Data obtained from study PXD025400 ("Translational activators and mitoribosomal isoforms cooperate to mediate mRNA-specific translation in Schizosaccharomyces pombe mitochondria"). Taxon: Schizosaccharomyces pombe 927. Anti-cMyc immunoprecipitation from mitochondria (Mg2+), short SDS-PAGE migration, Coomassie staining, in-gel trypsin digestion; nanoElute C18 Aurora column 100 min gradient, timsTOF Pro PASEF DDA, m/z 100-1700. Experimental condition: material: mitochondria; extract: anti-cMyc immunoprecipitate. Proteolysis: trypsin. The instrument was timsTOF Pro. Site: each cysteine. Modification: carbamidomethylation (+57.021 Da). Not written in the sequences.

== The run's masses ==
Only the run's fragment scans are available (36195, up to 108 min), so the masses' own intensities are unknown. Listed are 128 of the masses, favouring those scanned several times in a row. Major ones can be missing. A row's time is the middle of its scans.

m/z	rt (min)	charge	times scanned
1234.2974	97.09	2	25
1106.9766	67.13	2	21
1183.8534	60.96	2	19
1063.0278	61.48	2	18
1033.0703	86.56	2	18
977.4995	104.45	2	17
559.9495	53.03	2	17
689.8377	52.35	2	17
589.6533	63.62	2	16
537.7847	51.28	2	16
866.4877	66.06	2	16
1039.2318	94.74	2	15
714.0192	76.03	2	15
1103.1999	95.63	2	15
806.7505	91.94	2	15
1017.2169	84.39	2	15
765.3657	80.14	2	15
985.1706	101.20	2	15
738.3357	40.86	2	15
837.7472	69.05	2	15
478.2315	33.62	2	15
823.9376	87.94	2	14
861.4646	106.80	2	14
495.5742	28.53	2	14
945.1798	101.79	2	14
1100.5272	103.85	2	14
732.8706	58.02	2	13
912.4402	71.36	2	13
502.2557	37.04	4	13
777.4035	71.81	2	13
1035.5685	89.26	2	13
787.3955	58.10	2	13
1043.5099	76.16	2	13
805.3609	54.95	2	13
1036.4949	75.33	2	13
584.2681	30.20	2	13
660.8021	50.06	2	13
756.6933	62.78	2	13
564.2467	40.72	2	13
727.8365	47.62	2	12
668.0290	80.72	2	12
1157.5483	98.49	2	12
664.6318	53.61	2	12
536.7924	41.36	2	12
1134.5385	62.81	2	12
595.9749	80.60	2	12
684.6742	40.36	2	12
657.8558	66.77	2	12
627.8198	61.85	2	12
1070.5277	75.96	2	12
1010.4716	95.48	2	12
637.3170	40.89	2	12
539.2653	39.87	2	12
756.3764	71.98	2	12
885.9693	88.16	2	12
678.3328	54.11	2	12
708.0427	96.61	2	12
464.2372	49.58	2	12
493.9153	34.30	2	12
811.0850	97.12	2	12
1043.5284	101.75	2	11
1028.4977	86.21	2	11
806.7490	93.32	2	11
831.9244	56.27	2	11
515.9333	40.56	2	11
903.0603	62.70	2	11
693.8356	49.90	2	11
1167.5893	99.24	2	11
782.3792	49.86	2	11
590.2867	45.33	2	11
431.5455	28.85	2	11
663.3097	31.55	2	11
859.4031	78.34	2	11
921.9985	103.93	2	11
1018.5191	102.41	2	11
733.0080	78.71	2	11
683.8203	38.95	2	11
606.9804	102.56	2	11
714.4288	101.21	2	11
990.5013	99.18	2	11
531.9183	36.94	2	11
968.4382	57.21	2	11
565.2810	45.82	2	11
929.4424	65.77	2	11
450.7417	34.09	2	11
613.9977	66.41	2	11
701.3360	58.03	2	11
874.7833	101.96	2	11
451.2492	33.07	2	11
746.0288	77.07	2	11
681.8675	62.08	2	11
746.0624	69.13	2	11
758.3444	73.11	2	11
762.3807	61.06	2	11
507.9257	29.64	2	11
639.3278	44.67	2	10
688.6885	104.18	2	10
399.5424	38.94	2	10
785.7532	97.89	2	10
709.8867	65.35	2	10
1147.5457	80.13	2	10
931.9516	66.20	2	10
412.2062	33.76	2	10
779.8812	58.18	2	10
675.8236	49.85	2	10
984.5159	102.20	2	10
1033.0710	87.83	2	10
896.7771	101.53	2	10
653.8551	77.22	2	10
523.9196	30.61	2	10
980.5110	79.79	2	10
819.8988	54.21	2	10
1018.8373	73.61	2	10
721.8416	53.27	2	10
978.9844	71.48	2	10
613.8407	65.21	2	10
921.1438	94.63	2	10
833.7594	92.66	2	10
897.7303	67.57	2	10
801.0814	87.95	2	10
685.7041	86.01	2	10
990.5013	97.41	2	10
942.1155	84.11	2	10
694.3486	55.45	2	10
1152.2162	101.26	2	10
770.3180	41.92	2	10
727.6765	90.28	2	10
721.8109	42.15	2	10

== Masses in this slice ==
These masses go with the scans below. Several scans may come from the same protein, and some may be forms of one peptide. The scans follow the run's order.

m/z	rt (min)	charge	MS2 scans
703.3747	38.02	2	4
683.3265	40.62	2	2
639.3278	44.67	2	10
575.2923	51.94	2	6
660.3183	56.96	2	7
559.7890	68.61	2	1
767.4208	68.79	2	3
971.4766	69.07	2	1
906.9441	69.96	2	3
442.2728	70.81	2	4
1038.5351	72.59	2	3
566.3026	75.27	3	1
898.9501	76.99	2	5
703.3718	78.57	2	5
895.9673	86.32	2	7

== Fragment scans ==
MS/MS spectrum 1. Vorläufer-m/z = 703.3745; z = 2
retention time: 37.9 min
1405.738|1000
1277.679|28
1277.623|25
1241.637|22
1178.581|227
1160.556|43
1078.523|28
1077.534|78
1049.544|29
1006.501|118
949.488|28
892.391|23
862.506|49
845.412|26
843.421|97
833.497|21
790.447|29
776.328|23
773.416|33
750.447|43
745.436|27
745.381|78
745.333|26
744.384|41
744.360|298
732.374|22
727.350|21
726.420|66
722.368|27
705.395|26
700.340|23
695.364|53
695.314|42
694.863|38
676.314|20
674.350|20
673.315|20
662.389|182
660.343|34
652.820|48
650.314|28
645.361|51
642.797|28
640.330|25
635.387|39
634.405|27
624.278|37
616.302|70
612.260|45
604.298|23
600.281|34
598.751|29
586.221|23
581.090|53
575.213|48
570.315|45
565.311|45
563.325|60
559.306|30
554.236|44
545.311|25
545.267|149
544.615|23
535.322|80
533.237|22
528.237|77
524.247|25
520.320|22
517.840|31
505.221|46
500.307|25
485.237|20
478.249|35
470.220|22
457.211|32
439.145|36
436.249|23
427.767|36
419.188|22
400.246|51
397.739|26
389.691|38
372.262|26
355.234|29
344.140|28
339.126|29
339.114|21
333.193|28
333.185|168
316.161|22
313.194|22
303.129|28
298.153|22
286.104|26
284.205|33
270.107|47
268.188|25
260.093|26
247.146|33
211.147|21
Likeliest peptide: KVTAYVQAPDGTR - 99%
Labelled peaks: 211.147 [b2-NH3+] | 270.107 [internal-PDG] | 316.161 [y3-NH3+] | 333.185 [y3+] | 528.237 [y5-NH3+] | 535.322 [a5+] | 545.267 [y5+] | 545.311 [b5-H2O+] | 563.325 [b5+] | 616.302 [y6+] | 645.361 [b6-NH3+] | 662.389 [b6+] | 694.863 [p-NH3++] | 695.364 [p-NH3++ 13C] | 727.350 [y7-NH3+] | 744.360 [y7+] | 773.416 [b7-NH3+] | 790.447 [b7+] | 843.421 [y8+] | 1006.501 [y9+] | 1077.534 [y10+] | 1160.556 [y11-H2O+] | 1178.581 [y11+] | 1405.738 [p+]

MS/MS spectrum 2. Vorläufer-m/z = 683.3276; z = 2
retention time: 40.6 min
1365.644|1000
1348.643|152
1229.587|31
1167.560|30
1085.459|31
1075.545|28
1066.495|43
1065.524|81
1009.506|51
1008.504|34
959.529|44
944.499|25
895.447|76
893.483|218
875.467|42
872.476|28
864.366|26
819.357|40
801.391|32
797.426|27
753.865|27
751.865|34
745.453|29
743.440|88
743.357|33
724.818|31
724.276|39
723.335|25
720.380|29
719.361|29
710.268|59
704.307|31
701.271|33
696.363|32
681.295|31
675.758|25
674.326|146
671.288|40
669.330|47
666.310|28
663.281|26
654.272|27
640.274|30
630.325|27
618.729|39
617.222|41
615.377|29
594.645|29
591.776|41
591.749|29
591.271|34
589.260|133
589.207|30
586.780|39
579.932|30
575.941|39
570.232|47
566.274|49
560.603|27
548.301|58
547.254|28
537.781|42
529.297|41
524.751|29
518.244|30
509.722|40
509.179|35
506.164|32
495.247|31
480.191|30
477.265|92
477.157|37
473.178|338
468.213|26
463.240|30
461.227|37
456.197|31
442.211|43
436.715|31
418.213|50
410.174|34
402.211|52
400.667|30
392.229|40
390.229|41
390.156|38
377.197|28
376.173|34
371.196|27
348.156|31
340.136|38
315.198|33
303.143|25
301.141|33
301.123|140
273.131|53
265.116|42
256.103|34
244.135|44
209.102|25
Likeliest peptide: HYGDPTFASSGVK - 99%
Labelled peaks: 273.131 [a2+] | 340.136 [b3-H2O+] | 390.229 [y4+] | 400.667 [b7-H2O++] | 473.178 [b4+] | 477.265 [y5+] | 524.751 [y11-NH3++] | 548.301 [y6+] | 570.232 [b5+] | 671.288 [b6+] | 674.326 [p-H2O++] | 875.467 [y9-H2O+] | 893.483 [y9+] | 1008.504 [y10+] | 1065.524 [y11+] | 1365.644 [p+]

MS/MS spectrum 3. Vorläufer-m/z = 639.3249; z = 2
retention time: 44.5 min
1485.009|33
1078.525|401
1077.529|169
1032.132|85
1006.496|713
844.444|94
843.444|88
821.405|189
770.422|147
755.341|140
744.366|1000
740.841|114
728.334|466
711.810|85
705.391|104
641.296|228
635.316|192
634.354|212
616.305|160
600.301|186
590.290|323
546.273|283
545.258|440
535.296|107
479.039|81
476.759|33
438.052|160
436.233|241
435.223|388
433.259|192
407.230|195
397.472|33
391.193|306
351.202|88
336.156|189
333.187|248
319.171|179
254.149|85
Relative to scan 1, this peptide measures about 128.10 Da lighter. The peaks in common include that scan's y3+, y6+, y7+, y9+ and y10+. Shifted by that mass: scan 1's b5+ to 435.223 (b4+ here).
Likeliest peptide: VTAYVQAPDGTR - 99%
Labelled peaks: 254.149 [b3-H2O+] | 333.187 [y3+] | 336.156 [internal-TAY] | 407.230 [a4+] | 435.223 [b4+] | 616.305 [y6+] | 744.366 [y7+] | 1006.496 [y9+] | 1077.529 [y10+]

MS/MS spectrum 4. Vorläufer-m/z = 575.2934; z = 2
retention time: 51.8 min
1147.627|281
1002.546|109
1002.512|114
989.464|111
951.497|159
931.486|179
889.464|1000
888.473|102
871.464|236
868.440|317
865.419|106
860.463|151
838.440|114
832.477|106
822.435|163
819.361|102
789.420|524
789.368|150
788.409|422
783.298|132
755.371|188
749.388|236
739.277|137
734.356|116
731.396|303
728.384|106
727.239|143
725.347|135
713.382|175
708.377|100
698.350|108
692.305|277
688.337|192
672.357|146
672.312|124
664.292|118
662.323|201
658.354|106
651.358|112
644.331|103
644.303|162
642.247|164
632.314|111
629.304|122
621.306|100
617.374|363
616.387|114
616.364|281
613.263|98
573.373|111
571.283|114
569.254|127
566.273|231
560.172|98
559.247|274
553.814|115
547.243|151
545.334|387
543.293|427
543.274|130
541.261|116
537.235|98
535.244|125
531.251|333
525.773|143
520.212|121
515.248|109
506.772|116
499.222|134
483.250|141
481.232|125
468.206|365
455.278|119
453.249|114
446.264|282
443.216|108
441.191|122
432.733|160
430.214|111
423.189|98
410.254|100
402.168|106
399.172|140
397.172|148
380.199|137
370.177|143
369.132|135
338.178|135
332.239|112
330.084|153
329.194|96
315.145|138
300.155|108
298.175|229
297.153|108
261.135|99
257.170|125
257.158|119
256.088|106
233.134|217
Likeliest peptide: M(+15.99)LTGDAVDIAK - 99%
Labelled peaks: 233.134 [a2+] | 298.175 [b3-CH4SO+] | 300.155 [internal-DIA] | 446.264 [y4+] | 541.261 [b6-CH4SO+] | 543.293 [p-CH4SO++] | 545.334 [y5+] | 616.364 [y6+] | 713.382 [y7-H2O+] | 731.396 [y7+] | 788.409 [y8+] | 819.361 [b8+] | 868.440 [b9-CH4SO+] | 871.464 [y9-H2O+] | 889.464 [y9+] | 1002.546 [y10+]

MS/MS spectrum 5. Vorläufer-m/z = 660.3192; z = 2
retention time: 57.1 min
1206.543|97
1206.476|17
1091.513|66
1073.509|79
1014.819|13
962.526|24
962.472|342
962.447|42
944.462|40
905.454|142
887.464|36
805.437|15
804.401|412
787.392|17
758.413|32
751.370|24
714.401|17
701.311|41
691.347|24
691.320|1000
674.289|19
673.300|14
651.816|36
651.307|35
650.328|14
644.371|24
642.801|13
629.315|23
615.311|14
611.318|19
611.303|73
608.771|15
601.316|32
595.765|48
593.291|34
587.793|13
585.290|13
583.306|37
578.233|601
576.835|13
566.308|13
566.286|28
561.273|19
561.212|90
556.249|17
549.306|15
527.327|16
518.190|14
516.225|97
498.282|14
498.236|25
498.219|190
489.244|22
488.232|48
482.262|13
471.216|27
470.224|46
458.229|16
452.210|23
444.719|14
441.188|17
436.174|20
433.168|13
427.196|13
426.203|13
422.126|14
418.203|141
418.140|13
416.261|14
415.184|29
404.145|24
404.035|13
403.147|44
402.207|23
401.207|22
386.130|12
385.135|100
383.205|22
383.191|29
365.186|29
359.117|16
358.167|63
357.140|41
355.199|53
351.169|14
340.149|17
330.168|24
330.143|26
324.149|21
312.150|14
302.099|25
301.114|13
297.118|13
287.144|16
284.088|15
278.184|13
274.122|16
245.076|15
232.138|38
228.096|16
Likeliest peptide: LDEGTIICADGR - 99%
Labelled peaks: 232.138 [y2+] | 245.076 [internal-DE] | 274.122 [internal-IC] | 284.088 [internal-DEG-H2O] | 302.099 [internal-DEG] | 330.143 [y3-NH3+] | 330.168 [a3+] | 340.149 [b3-H2O+] | 358.167 [b3+] | 403.147 [internal-DEGT] | 415.184 [b4+] | 418.203 [y4+] | 444.719 [y8-NH3++] | 488.232 [a5+] | 498.219 [b5-H2O+] | 516.225 [b5+] | 561.212 [y5-NH3+] | 578.233 [y5+] | 601.316 [a6+] | 611.303 [b6-H2O+] | 629.315 [b6+] | 651.307 [p-H2O++] | 673.300 [y6-H2O+] | 674.289 [y6-NH3+] | 691.320 [y6+] | 804.401 [y7+] | 905.454 [y8+] | 944.462 [y9-H2O+] | 962.472 [y9+] | 1073.509 [y10-H2O+] | 1091.513 [y10+] | 1206.543 [y11+]

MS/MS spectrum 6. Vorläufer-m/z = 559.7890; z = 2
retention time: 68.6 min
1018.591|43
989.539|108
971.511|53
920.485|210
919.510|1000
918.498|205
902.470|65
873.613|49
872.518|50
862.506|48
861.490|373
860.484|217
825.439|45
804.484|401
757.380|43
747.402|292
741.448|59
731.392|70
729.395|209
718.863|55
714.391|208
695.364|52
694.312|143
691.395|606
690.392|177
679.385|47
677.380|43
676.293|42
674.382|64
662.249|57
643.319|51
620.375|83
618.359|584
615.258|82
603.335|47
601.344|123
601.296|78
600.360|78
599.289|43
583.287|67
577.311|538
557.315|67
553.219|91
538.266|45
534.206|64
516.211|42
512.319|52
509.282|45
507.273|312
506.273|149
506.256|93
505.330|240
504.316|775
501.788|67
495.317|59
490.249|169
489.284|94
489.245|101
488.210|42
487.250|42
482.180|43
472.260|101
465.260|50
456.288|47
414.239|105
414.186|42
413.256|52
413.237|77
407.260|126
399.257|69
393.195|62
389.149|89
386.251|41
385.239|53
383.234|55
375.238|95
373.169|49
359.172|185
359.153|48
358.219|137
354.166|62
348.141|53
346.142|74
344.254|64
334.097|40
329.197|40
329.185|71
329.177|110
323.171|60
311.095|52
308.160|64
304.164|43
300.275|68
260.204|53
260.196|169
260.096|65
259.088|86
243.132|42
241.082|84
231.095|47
Likeliest peptide: EELENPFLK - 99%
Labelled peaks: 231.095 [a2+] | 241.082 [b2-H2O+] | 259.088 [b2+] | 260.196 [y2+] | 354.166 [b3-H2O+] | 359.172 [internal-NPF] | 407.260 [y3+] | 488.210 [internal-ENPF] | 504.316 [y4+] | 615.258 [b5+] | 618.359 [y5+] | 729.395 [y6-H2O+] | 747.402 [y6+] | 860.484 [y7+] | 971.511 [y8-H2O+]

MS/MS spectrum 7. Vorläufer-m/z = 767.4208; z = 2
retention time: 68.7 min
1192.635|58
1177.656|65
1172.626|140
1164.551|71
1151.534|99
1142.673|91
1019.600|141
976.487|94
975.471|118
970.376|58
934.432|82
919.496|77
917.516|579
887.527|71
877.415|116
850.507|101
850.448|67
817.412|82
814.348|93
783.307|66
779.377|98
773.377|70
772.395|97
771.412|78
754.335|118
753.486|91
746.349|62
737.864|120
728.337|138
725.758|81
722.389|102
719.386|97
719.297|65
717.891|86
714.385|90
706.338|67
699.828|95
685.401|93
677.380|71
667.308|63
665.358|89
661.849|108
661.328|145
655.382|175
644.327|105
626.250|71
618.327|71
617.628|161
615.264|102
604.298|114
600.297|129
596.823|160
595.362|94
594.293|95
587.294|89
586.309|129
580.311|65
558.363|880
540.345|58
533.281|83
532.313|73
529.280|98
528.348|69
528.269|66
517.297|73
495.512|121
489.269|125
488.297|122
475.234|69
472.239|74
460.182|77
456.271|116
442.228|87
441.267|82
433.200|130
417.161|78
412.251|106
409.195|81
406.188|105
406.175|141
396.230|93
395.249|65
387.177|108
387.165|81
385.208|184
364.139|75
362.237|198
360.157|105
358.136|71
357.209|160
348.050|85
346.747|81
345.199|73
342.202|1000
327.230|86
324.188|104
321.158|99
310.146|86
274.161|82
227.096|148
Likeliest peptide: VIEFQPFDPVSKK - 99%
Labelled peaks: 324.188 [b3-H2O+] | 342.202 [b3+] | 360.157 [internal-PFD] | 362.237 [y3+] | 489.269 [b4+] | 540.345 [y5-H2O+] | 558.363 [y5+] | 596.823 [y10++] | 600.297 [b5-NH3+] | 655.382 [y6-H2O+] | 714.385 [b6+] | 717.891 [y12++] | 917.516 [y8+] | 976.487 [b8+] | 1192.635 [y10+]

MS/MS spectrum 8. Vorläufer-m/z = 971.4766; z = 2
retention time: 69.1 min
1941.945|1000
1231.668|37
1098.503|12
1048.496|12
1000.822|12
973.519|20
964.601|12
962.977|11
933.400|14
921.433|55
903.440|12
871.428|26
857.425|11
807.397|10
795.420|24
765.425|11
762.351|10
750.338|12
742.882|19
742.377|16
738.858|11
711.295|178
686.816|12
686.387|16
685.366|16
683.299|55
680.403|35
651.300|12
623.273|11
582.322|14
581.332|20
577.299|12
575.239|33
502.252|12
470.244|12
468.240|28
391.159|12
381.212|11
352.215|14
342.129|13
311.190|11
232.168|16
Likeliest peptide: TVEEDHPIPEDVLSAYK - 99%
Labelled peaks: 342.129 [internal-PED] | 381.212 [y3+] | 468.240 [y4+] | 502.252 [y9-H2O++] | 581.332 [y5+] | 680.403 [y6+] | 683.299 [a6+] | 711.295 [b6+] | 742.377 [y13++] | 742.882 [y13++ 13C] | 795.420 [y7+] | 871.428 [y15++] | 921.433 [b8+] | 962.977 [p-NH3++] | 1231.668 [y11+] | 1941.945 [p+]

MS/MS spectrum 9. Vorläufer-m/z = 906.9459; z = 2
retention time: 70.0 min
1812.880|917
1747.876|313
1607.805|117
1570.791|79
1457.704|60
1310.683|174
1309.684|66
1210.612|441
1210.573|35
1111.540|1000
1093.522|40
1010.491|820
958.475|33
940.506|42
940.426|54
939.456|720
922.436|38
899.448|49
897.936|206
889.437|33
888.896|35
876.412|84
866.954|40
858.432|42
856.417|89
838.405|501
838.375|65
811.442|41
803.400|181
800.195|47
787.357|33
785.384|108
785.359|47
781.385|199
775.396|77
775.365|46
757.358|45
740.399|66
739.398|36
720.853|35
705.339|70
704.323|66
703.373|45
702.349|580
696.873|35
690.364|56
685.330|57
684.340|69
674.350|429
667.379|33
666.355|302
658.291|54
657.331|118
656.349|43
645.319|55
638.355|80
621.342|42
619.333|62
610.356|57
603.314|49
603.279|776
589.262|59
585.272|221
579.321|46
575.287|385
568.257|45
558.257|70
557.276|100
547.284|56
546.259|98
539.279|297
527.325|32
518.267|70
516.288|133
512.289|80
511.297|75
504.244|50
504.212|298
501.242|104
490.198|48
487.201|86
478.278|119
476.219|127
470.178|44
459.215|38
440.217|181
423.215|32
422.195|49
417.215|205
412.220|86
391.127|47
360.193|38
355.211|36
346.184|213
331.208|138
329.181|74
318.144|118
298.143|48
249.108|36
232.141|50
Likeliest peptide: GEGLM(+15.99)VVTATGDSTFVGR - 99%
Labelled peaks: 232.141 [y2+] | 331.208 [y3+] | 360.193 [internal-LM(+15.99)V] | 417.215 [internal-GLM(+15.99)V] | 440.217 [b5-CH4SO+] | 476.219 [a5+] | 478.278 [y4+] | 504.212 [b5+] | 539.279 [b6-CH4SO+] | 575.287 [a6+] | 579.321 [y5+] | 585.272 [b6-H2O+] | 603.279 [b6+] | 638.355 [b7-CH4SO+] | 666.355 [y6+] | 674.350 [a7+] | 684.340 [b7-H2O+] | 702.349 [b7+] | 739.398 [b8-CH4SO+] | 781.385 [y7+] | 785.384 [b8-H2O+] | 803.400 [b8+] | 838.405 [y8+] | 856.417 [b9-H2O+] | 897.936 [p-H2O++] | 922.436 [y9-NH3+] | 939.456 [y9+] | 1010.491 [y10+] | 1093.522 [y11-H2O+] | 1111.540 [y11+] | 1210.612 [y12+] | 1309.684 [y13+] | 1812.880 [p+]

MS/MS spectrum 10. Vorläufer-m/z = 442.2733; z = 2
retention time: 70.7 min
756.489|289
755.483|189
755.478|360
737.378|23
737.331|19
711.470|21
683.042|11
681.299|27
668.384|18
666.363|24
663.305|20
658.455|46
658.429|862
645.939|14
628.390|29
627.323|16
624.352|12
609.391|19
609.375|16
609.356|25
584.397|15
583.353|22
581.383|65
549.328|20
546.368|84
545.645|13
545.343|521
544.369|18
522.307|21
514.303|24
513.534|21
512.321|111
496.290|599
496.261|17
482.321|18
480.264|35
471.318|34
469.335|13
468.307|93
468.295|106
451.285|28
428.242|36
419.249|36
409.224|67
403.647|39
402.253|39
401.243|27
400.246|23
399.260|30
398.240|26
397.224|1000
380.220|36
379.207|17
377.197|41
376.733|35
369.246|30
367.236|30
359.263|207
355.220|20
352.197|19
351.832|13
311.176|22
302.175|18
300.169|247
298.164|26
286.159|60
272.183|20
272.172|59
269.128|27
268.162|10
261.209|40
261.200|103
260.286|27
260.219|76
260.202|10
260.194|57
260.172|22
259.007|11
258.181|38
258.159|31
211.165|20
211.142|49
Likeliest peptide: GAPLWVLK - 99%
Labelled peaks: 260.194 [y2+] | 359.263 [y3+] | 397.224 [internal-PLW] | 496.290 [internal-PLWV] | 512.321 [internal-LWVL] | 545.343 [y4+] | 609.375 [internal-PLWVL] | 624.352 [b6+] | 658.429 [y5+] | 755.483 [y6+]

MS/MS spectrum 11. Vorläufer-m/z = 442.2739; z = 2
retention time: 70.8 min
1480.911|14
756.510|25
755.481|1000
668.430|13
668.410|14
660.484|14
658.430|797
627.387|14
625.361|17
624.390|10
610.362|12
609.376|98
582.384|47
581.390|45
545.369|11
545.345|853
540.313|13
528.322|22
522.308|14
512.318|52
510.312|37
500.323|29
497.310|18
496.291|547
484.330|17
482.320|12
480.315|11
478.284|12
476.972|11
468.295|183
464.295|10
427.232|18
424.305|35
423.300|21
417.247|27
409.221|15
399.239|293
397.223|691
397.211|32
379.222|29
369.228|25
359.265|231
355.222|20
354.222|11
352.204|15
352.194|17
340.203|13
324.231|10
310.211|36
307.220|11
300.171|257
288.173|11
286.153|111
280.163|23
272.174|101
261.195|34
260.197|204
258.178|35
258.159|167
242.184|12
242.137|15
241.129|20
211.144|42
The same precursor as scan 10 and at about the same time. The peaks in common include scan 10's y2+, y3+, y4+, y5+ and y6+.
Likeliest peptide: GAPLWVLK - 99%
Labelled peaks: 211.144 [internal-PL] | 242.184 [y2-H2O+] | 258.159 [internal-WV-CO] | 260.197 [y2+] | 272.174 [internal-LW-CO] | 286.153 [internal-WV] | 300.171 [internal-LW] | 359.265 [y3+] | 397.223 [internal-PLW] | 399.239 [internal-LWV] | 496.291 [internal-PLWV] | 528.322 [y4-NH3+] | 545.345 [y4+] | 609.376 [internal-PLWVL] | 658.430 [y5+] | 755.481 [y6+]

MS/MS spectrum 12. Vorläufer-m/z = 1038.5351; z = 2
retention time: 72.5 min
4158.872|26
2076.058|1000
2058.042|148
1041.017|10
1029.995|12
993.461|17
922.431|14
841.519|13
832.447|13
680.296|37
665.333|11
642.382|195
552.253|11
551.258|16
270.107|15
Likeliest peptide: EGQVHELEANEVVPGDILK - 90%
Labelled peaks: 551.258 [b5+] | 642.382 [y6+] | 680.296 [b6+] | 922.431 [b8+] | 993.461 [b9+] | 2076.058 [p+]

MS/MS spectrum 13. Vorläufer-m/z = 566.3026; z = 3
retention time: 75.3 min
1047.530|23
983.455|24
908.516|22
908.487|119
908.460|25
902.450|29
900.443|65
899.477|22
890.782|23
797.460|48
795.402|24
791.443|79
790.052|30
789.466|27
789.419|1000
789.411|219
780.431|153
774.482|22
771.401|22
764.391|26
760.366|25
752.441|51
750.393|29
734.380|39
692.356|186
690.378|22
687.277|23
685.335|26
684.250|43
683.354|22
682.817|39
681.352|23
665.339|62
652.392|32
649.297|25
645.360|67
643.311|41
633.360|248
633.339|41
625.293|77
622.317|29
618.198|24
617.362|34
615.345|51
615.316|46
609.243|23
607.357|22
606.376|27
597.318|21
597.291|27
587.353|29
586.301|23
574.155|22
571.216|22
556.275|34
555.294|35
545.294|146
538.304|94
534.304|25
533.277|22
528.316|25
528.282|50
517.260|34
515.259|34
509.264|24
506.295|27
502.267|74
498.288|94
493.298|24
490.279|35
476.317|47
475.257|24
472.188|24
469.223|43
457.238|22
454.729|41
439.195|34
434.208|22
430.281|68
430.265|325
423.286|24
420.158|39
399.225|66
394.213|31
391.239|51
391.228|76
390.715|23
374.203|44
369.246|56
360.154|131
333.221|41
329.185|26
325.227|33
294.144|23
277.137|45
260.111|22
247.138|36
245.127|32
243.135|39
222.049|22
Likeliest peptide: YKVIEFQPFDPVSK - 99%
Labelled peaks: 360.154 [internal-PFD] | 374.203 [b3-NH3+] | 390.715 [b6++] | 391.239 [b3+] | 430.265 [y4+] | 545.294 [y5+] | 556.275 [internal-PFDPV] | 597.291 [y10++] | 615.345 [b5-H2O+] | 633.360 [b5+] | 643.311 [internal-PFDPVS] | 692.356 [y6+] | 771.401 [y7-H2O+] | 780.431 [b6+] | 789.411 [y7+] | 899.477 [y8-H2O+] | 900.443 [y8-NH3+] | 908.487 [b7+] | 1047.530 [y9-NH3+]

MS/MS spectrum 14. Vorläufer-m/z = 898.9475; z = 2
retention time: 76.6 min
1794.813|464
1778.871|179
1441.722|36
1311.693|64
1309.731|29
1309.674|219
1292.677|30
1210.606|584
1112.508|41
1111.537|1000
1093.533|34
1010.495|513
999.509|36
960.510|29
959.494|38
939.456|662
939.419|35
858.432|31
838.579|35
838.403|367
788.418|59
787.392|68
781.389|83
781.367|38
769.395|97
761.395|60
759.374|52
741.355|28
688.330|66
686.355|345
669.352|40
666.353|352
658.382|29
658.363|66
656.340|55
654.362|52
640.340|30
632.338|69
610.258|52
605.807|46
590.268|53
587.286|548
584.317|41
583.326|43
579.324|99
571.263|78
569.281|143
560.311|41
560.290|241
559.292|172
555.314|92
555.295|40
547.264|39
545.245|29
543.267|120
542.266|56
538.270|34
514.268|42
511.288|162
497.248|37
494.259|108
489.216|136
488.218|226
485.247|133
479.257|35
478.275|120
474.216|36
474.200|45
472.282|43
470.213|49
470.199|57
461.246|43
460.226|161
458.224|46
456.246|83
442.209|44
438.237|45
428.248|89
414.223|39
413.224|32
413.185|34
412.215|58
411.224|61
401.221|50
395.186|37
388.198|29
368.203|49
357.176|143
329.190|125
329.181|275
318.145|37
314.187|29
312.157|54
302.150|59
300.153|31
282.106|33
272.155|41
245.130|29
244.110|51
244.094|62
Against scan 9, this peptide measures about 16.00 Da lighter. Recurring here: scan 9's y6+, y7+, y8+, y9+, y10+, y11+, y12+ and y13+. Moved by the same mass: that scan's b5+ to 488.218, b6+ to 587.286, b7+ to 686.355, b8+ to 787.392.
Likeliest peptide: GEGLMVVTATGDSTFVGR - 99%
Labelled peaks: 244.094 [b3+] | 245.130 [internal-LM] | 300.153 [internal-EGL] | 302.150 [internal-GLM] | 314.187 [y3-NH3+] | 329.181 [a4+] | 357.176 [b4+] | 401.221 [internal-GLMV] | 460.226 [a5+] | 461.246 [y4-NH3+] | 470.213 [b5-H2O+] | 478.275 [y4+] | 488.218 [b5+] | 547.264 [y11-H2O++] | 559.292 [a6+] | 569.281 [b6-H2O+] | 579.324 [y5+] | 587.286 [b6+] | 605.807 [y12++] | 658.363 [a7+] | 666.353 [y6+] | 686.355 [b7+] | 769.395 [b8-H2O+] | 781.389 [y7+] | 787.392 [b8+] | 838.403 [y8+] | 858.432 [b9+] | 939.456 [y9+] | 959.494 [b10+] | 1010.495 [y10+] | 1093.533 [y11-H2O+] | 1111.537 [y11+] | 1210.606 [y12+] | 1309.674 [y13+]

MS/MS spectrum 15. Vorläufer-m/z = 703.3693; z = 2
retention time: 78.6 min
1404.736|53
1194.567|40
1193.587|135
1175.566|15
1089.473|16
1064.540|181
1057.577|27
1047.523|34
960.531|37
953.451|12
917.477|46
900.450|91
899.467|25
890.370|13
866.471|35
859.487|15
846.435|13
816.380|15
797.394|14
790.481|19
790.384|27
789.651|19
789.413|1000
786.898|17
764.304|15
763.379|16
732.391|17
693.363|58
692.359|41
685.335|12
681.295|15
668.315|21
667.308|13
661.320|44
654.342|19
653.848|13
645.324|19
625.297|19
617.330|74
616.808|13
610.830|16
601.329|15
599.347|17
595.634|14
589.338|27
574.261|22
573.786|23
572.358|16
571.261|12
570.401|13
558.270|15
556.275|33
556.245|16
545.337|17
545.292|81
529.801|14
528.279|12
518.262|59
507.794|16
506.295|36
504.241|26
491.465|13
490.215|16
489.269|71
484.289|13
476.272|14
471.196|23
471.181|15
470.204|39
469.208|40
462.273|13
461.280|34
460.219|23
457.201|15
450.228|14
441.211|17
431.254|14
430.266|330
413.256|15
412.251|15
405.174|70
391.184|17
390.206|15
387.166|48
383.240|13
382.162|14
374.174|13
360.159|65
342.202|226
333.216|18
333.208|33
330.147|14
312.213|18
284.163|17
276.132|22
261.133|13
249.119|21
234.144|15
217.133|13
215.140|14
Against scan 7, the neutral mass is about 128.10 Da lighter. The peaks in common include that scan's b3+ and b4+. Shifted by that mass: scan 7's y5+ to 430.266 (y4+ here), y8+ to 789.413 (y7+ here), y10+ to 1064.540 (y9+ here).
Likeliest peptide: VIEFQPFDPVSK - 99%
Labelled peaks: 234.144 [y2+] | 276.132 [internal-FQ] | 284.163 [internal-PVS] | 333.216 [y3+] | 342.202 [b3+] | 387.166 [internal-EFQ-H2O] | 405.174 [internal-EFQ] | 412.251 [y4-H2O+] | 430.266 [y4+] | 450.228 [y8-H2O++] | 489.269 [b4+] | 518.262 [internal-IEFQ] | 545.292 [y5+] | 556.275 [internal-PFDPV] | 589.338 [a5+] | 617.330 [b5+] | 645.324 [y11-NH3++] | 692.359 [y6+] | 789.413 [y7+] | 899.467 [y8-H2O+] | 900.450 [y8-NH3+] | 917.477 [y8+] | 1047.523 [y9-NH3+] | 1064.540 [y9+] | 1175.566 [y10-H2O+] | 1193.587 [y10+]

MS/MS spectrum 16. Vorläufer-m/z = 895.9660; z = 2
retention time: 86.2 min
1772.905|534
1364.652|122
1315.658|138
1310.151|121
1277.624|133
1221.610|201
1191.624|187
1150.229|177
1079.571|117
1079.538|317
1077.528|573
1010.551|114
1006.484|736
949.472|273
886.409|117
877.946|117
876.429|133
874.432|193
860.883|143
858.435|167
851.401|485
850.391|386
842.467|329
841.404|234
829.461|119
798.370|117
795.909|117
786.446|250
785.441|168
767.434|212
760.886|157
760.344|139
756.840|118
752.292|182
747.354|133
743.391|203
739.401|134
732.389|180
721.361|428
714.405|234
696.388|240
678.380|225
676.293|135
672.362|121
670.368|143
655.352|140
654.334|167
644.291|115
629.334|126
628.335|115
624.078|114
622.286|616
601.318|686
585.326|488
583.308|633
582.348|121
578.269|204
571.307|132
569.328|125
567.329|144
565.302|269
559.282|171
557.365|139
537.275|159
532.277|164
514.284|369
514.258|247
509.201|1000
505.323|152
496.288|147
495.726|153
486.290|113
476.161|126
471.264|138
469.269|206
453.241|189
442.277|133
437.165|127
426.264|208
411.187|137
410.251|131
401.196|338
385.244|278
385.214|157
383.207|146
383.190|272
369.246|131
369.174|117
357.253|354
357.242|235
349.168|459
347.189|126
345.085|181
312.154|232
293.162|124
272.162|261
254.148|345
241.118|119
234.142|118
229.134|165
Likeliest peptide: LSAIESLAGVEVLCSDK - 99%
Labelled peaks: 254.148 [b3-H2O+] | 272.162 [b3+] | 349.168 [y3+] | 385.244 [b4+] | 486.290 [a5+] | 509.201 [y4+] | 514.284 [b5+] | 583.308 [b6-H2O+] | 601.318 [b6+] | 622.286 [y5+] | 696.388 [b7-H2O+] | 714.405 [b7+] | 721.361 [y6+] | 767.434 [b8-H2O+] | 785.441 [b8+] | 795.909 [y15++] | 842.467 [b9+] | 850.391 [y7+] | 949.472 [y8+] | 1006.484 [y9+] | 1077.528 [y10+] | 1277.624 [y12+]

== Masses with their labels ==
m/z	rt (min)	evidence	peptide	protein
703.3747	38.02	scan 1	KVTAYVQAPDGTR	pma1
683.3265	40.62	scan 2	HYGDPTFASSGVK	pma1
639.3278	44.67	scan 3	VTAYVQAPDGTR	pma1
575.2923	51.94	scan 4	M(+15.99)LTGDAVDIAK	pma1
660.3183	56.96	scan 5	LDEGTIICADGR	pma1
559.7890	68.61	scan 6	EELENPFLK	pma1
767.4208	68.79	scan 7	VIEFQPFDPVSKK	pma1
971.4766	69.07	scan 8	TVEEDHPIPEDVLSAYK	pma1
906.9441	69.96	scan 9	GEGLM(+15.99)VVTATGDSTFVGR	pma1
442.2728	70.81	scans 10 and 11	GAPLWVLK	pma1
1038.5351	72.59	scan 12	EGQVHELEANEVVPGDILK	pma1
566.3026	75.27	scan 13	YKVIEFQPFDPVSK	pma1
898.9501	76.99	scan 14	GEGLMVVTATGDSTFVGR	pma1
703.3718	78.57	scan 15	VIEFQPFDPVSK	pma1
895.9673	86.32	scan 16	LSAIESLAGVEVLCSDK	pma1

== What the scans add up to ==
- Scans 1, 2, 3, 4, 5, 6, 7, 8, 9, 10, 11, 12, 13, 14, 15 and 16: 14 peptides of Plasma membrane ATPase 1 (pma1, P09627). These scans cover residues 105-113, 183-213, 238-250, 252-269, 361-377, 441-467, 473-497 and 554-564 of its 919 residues.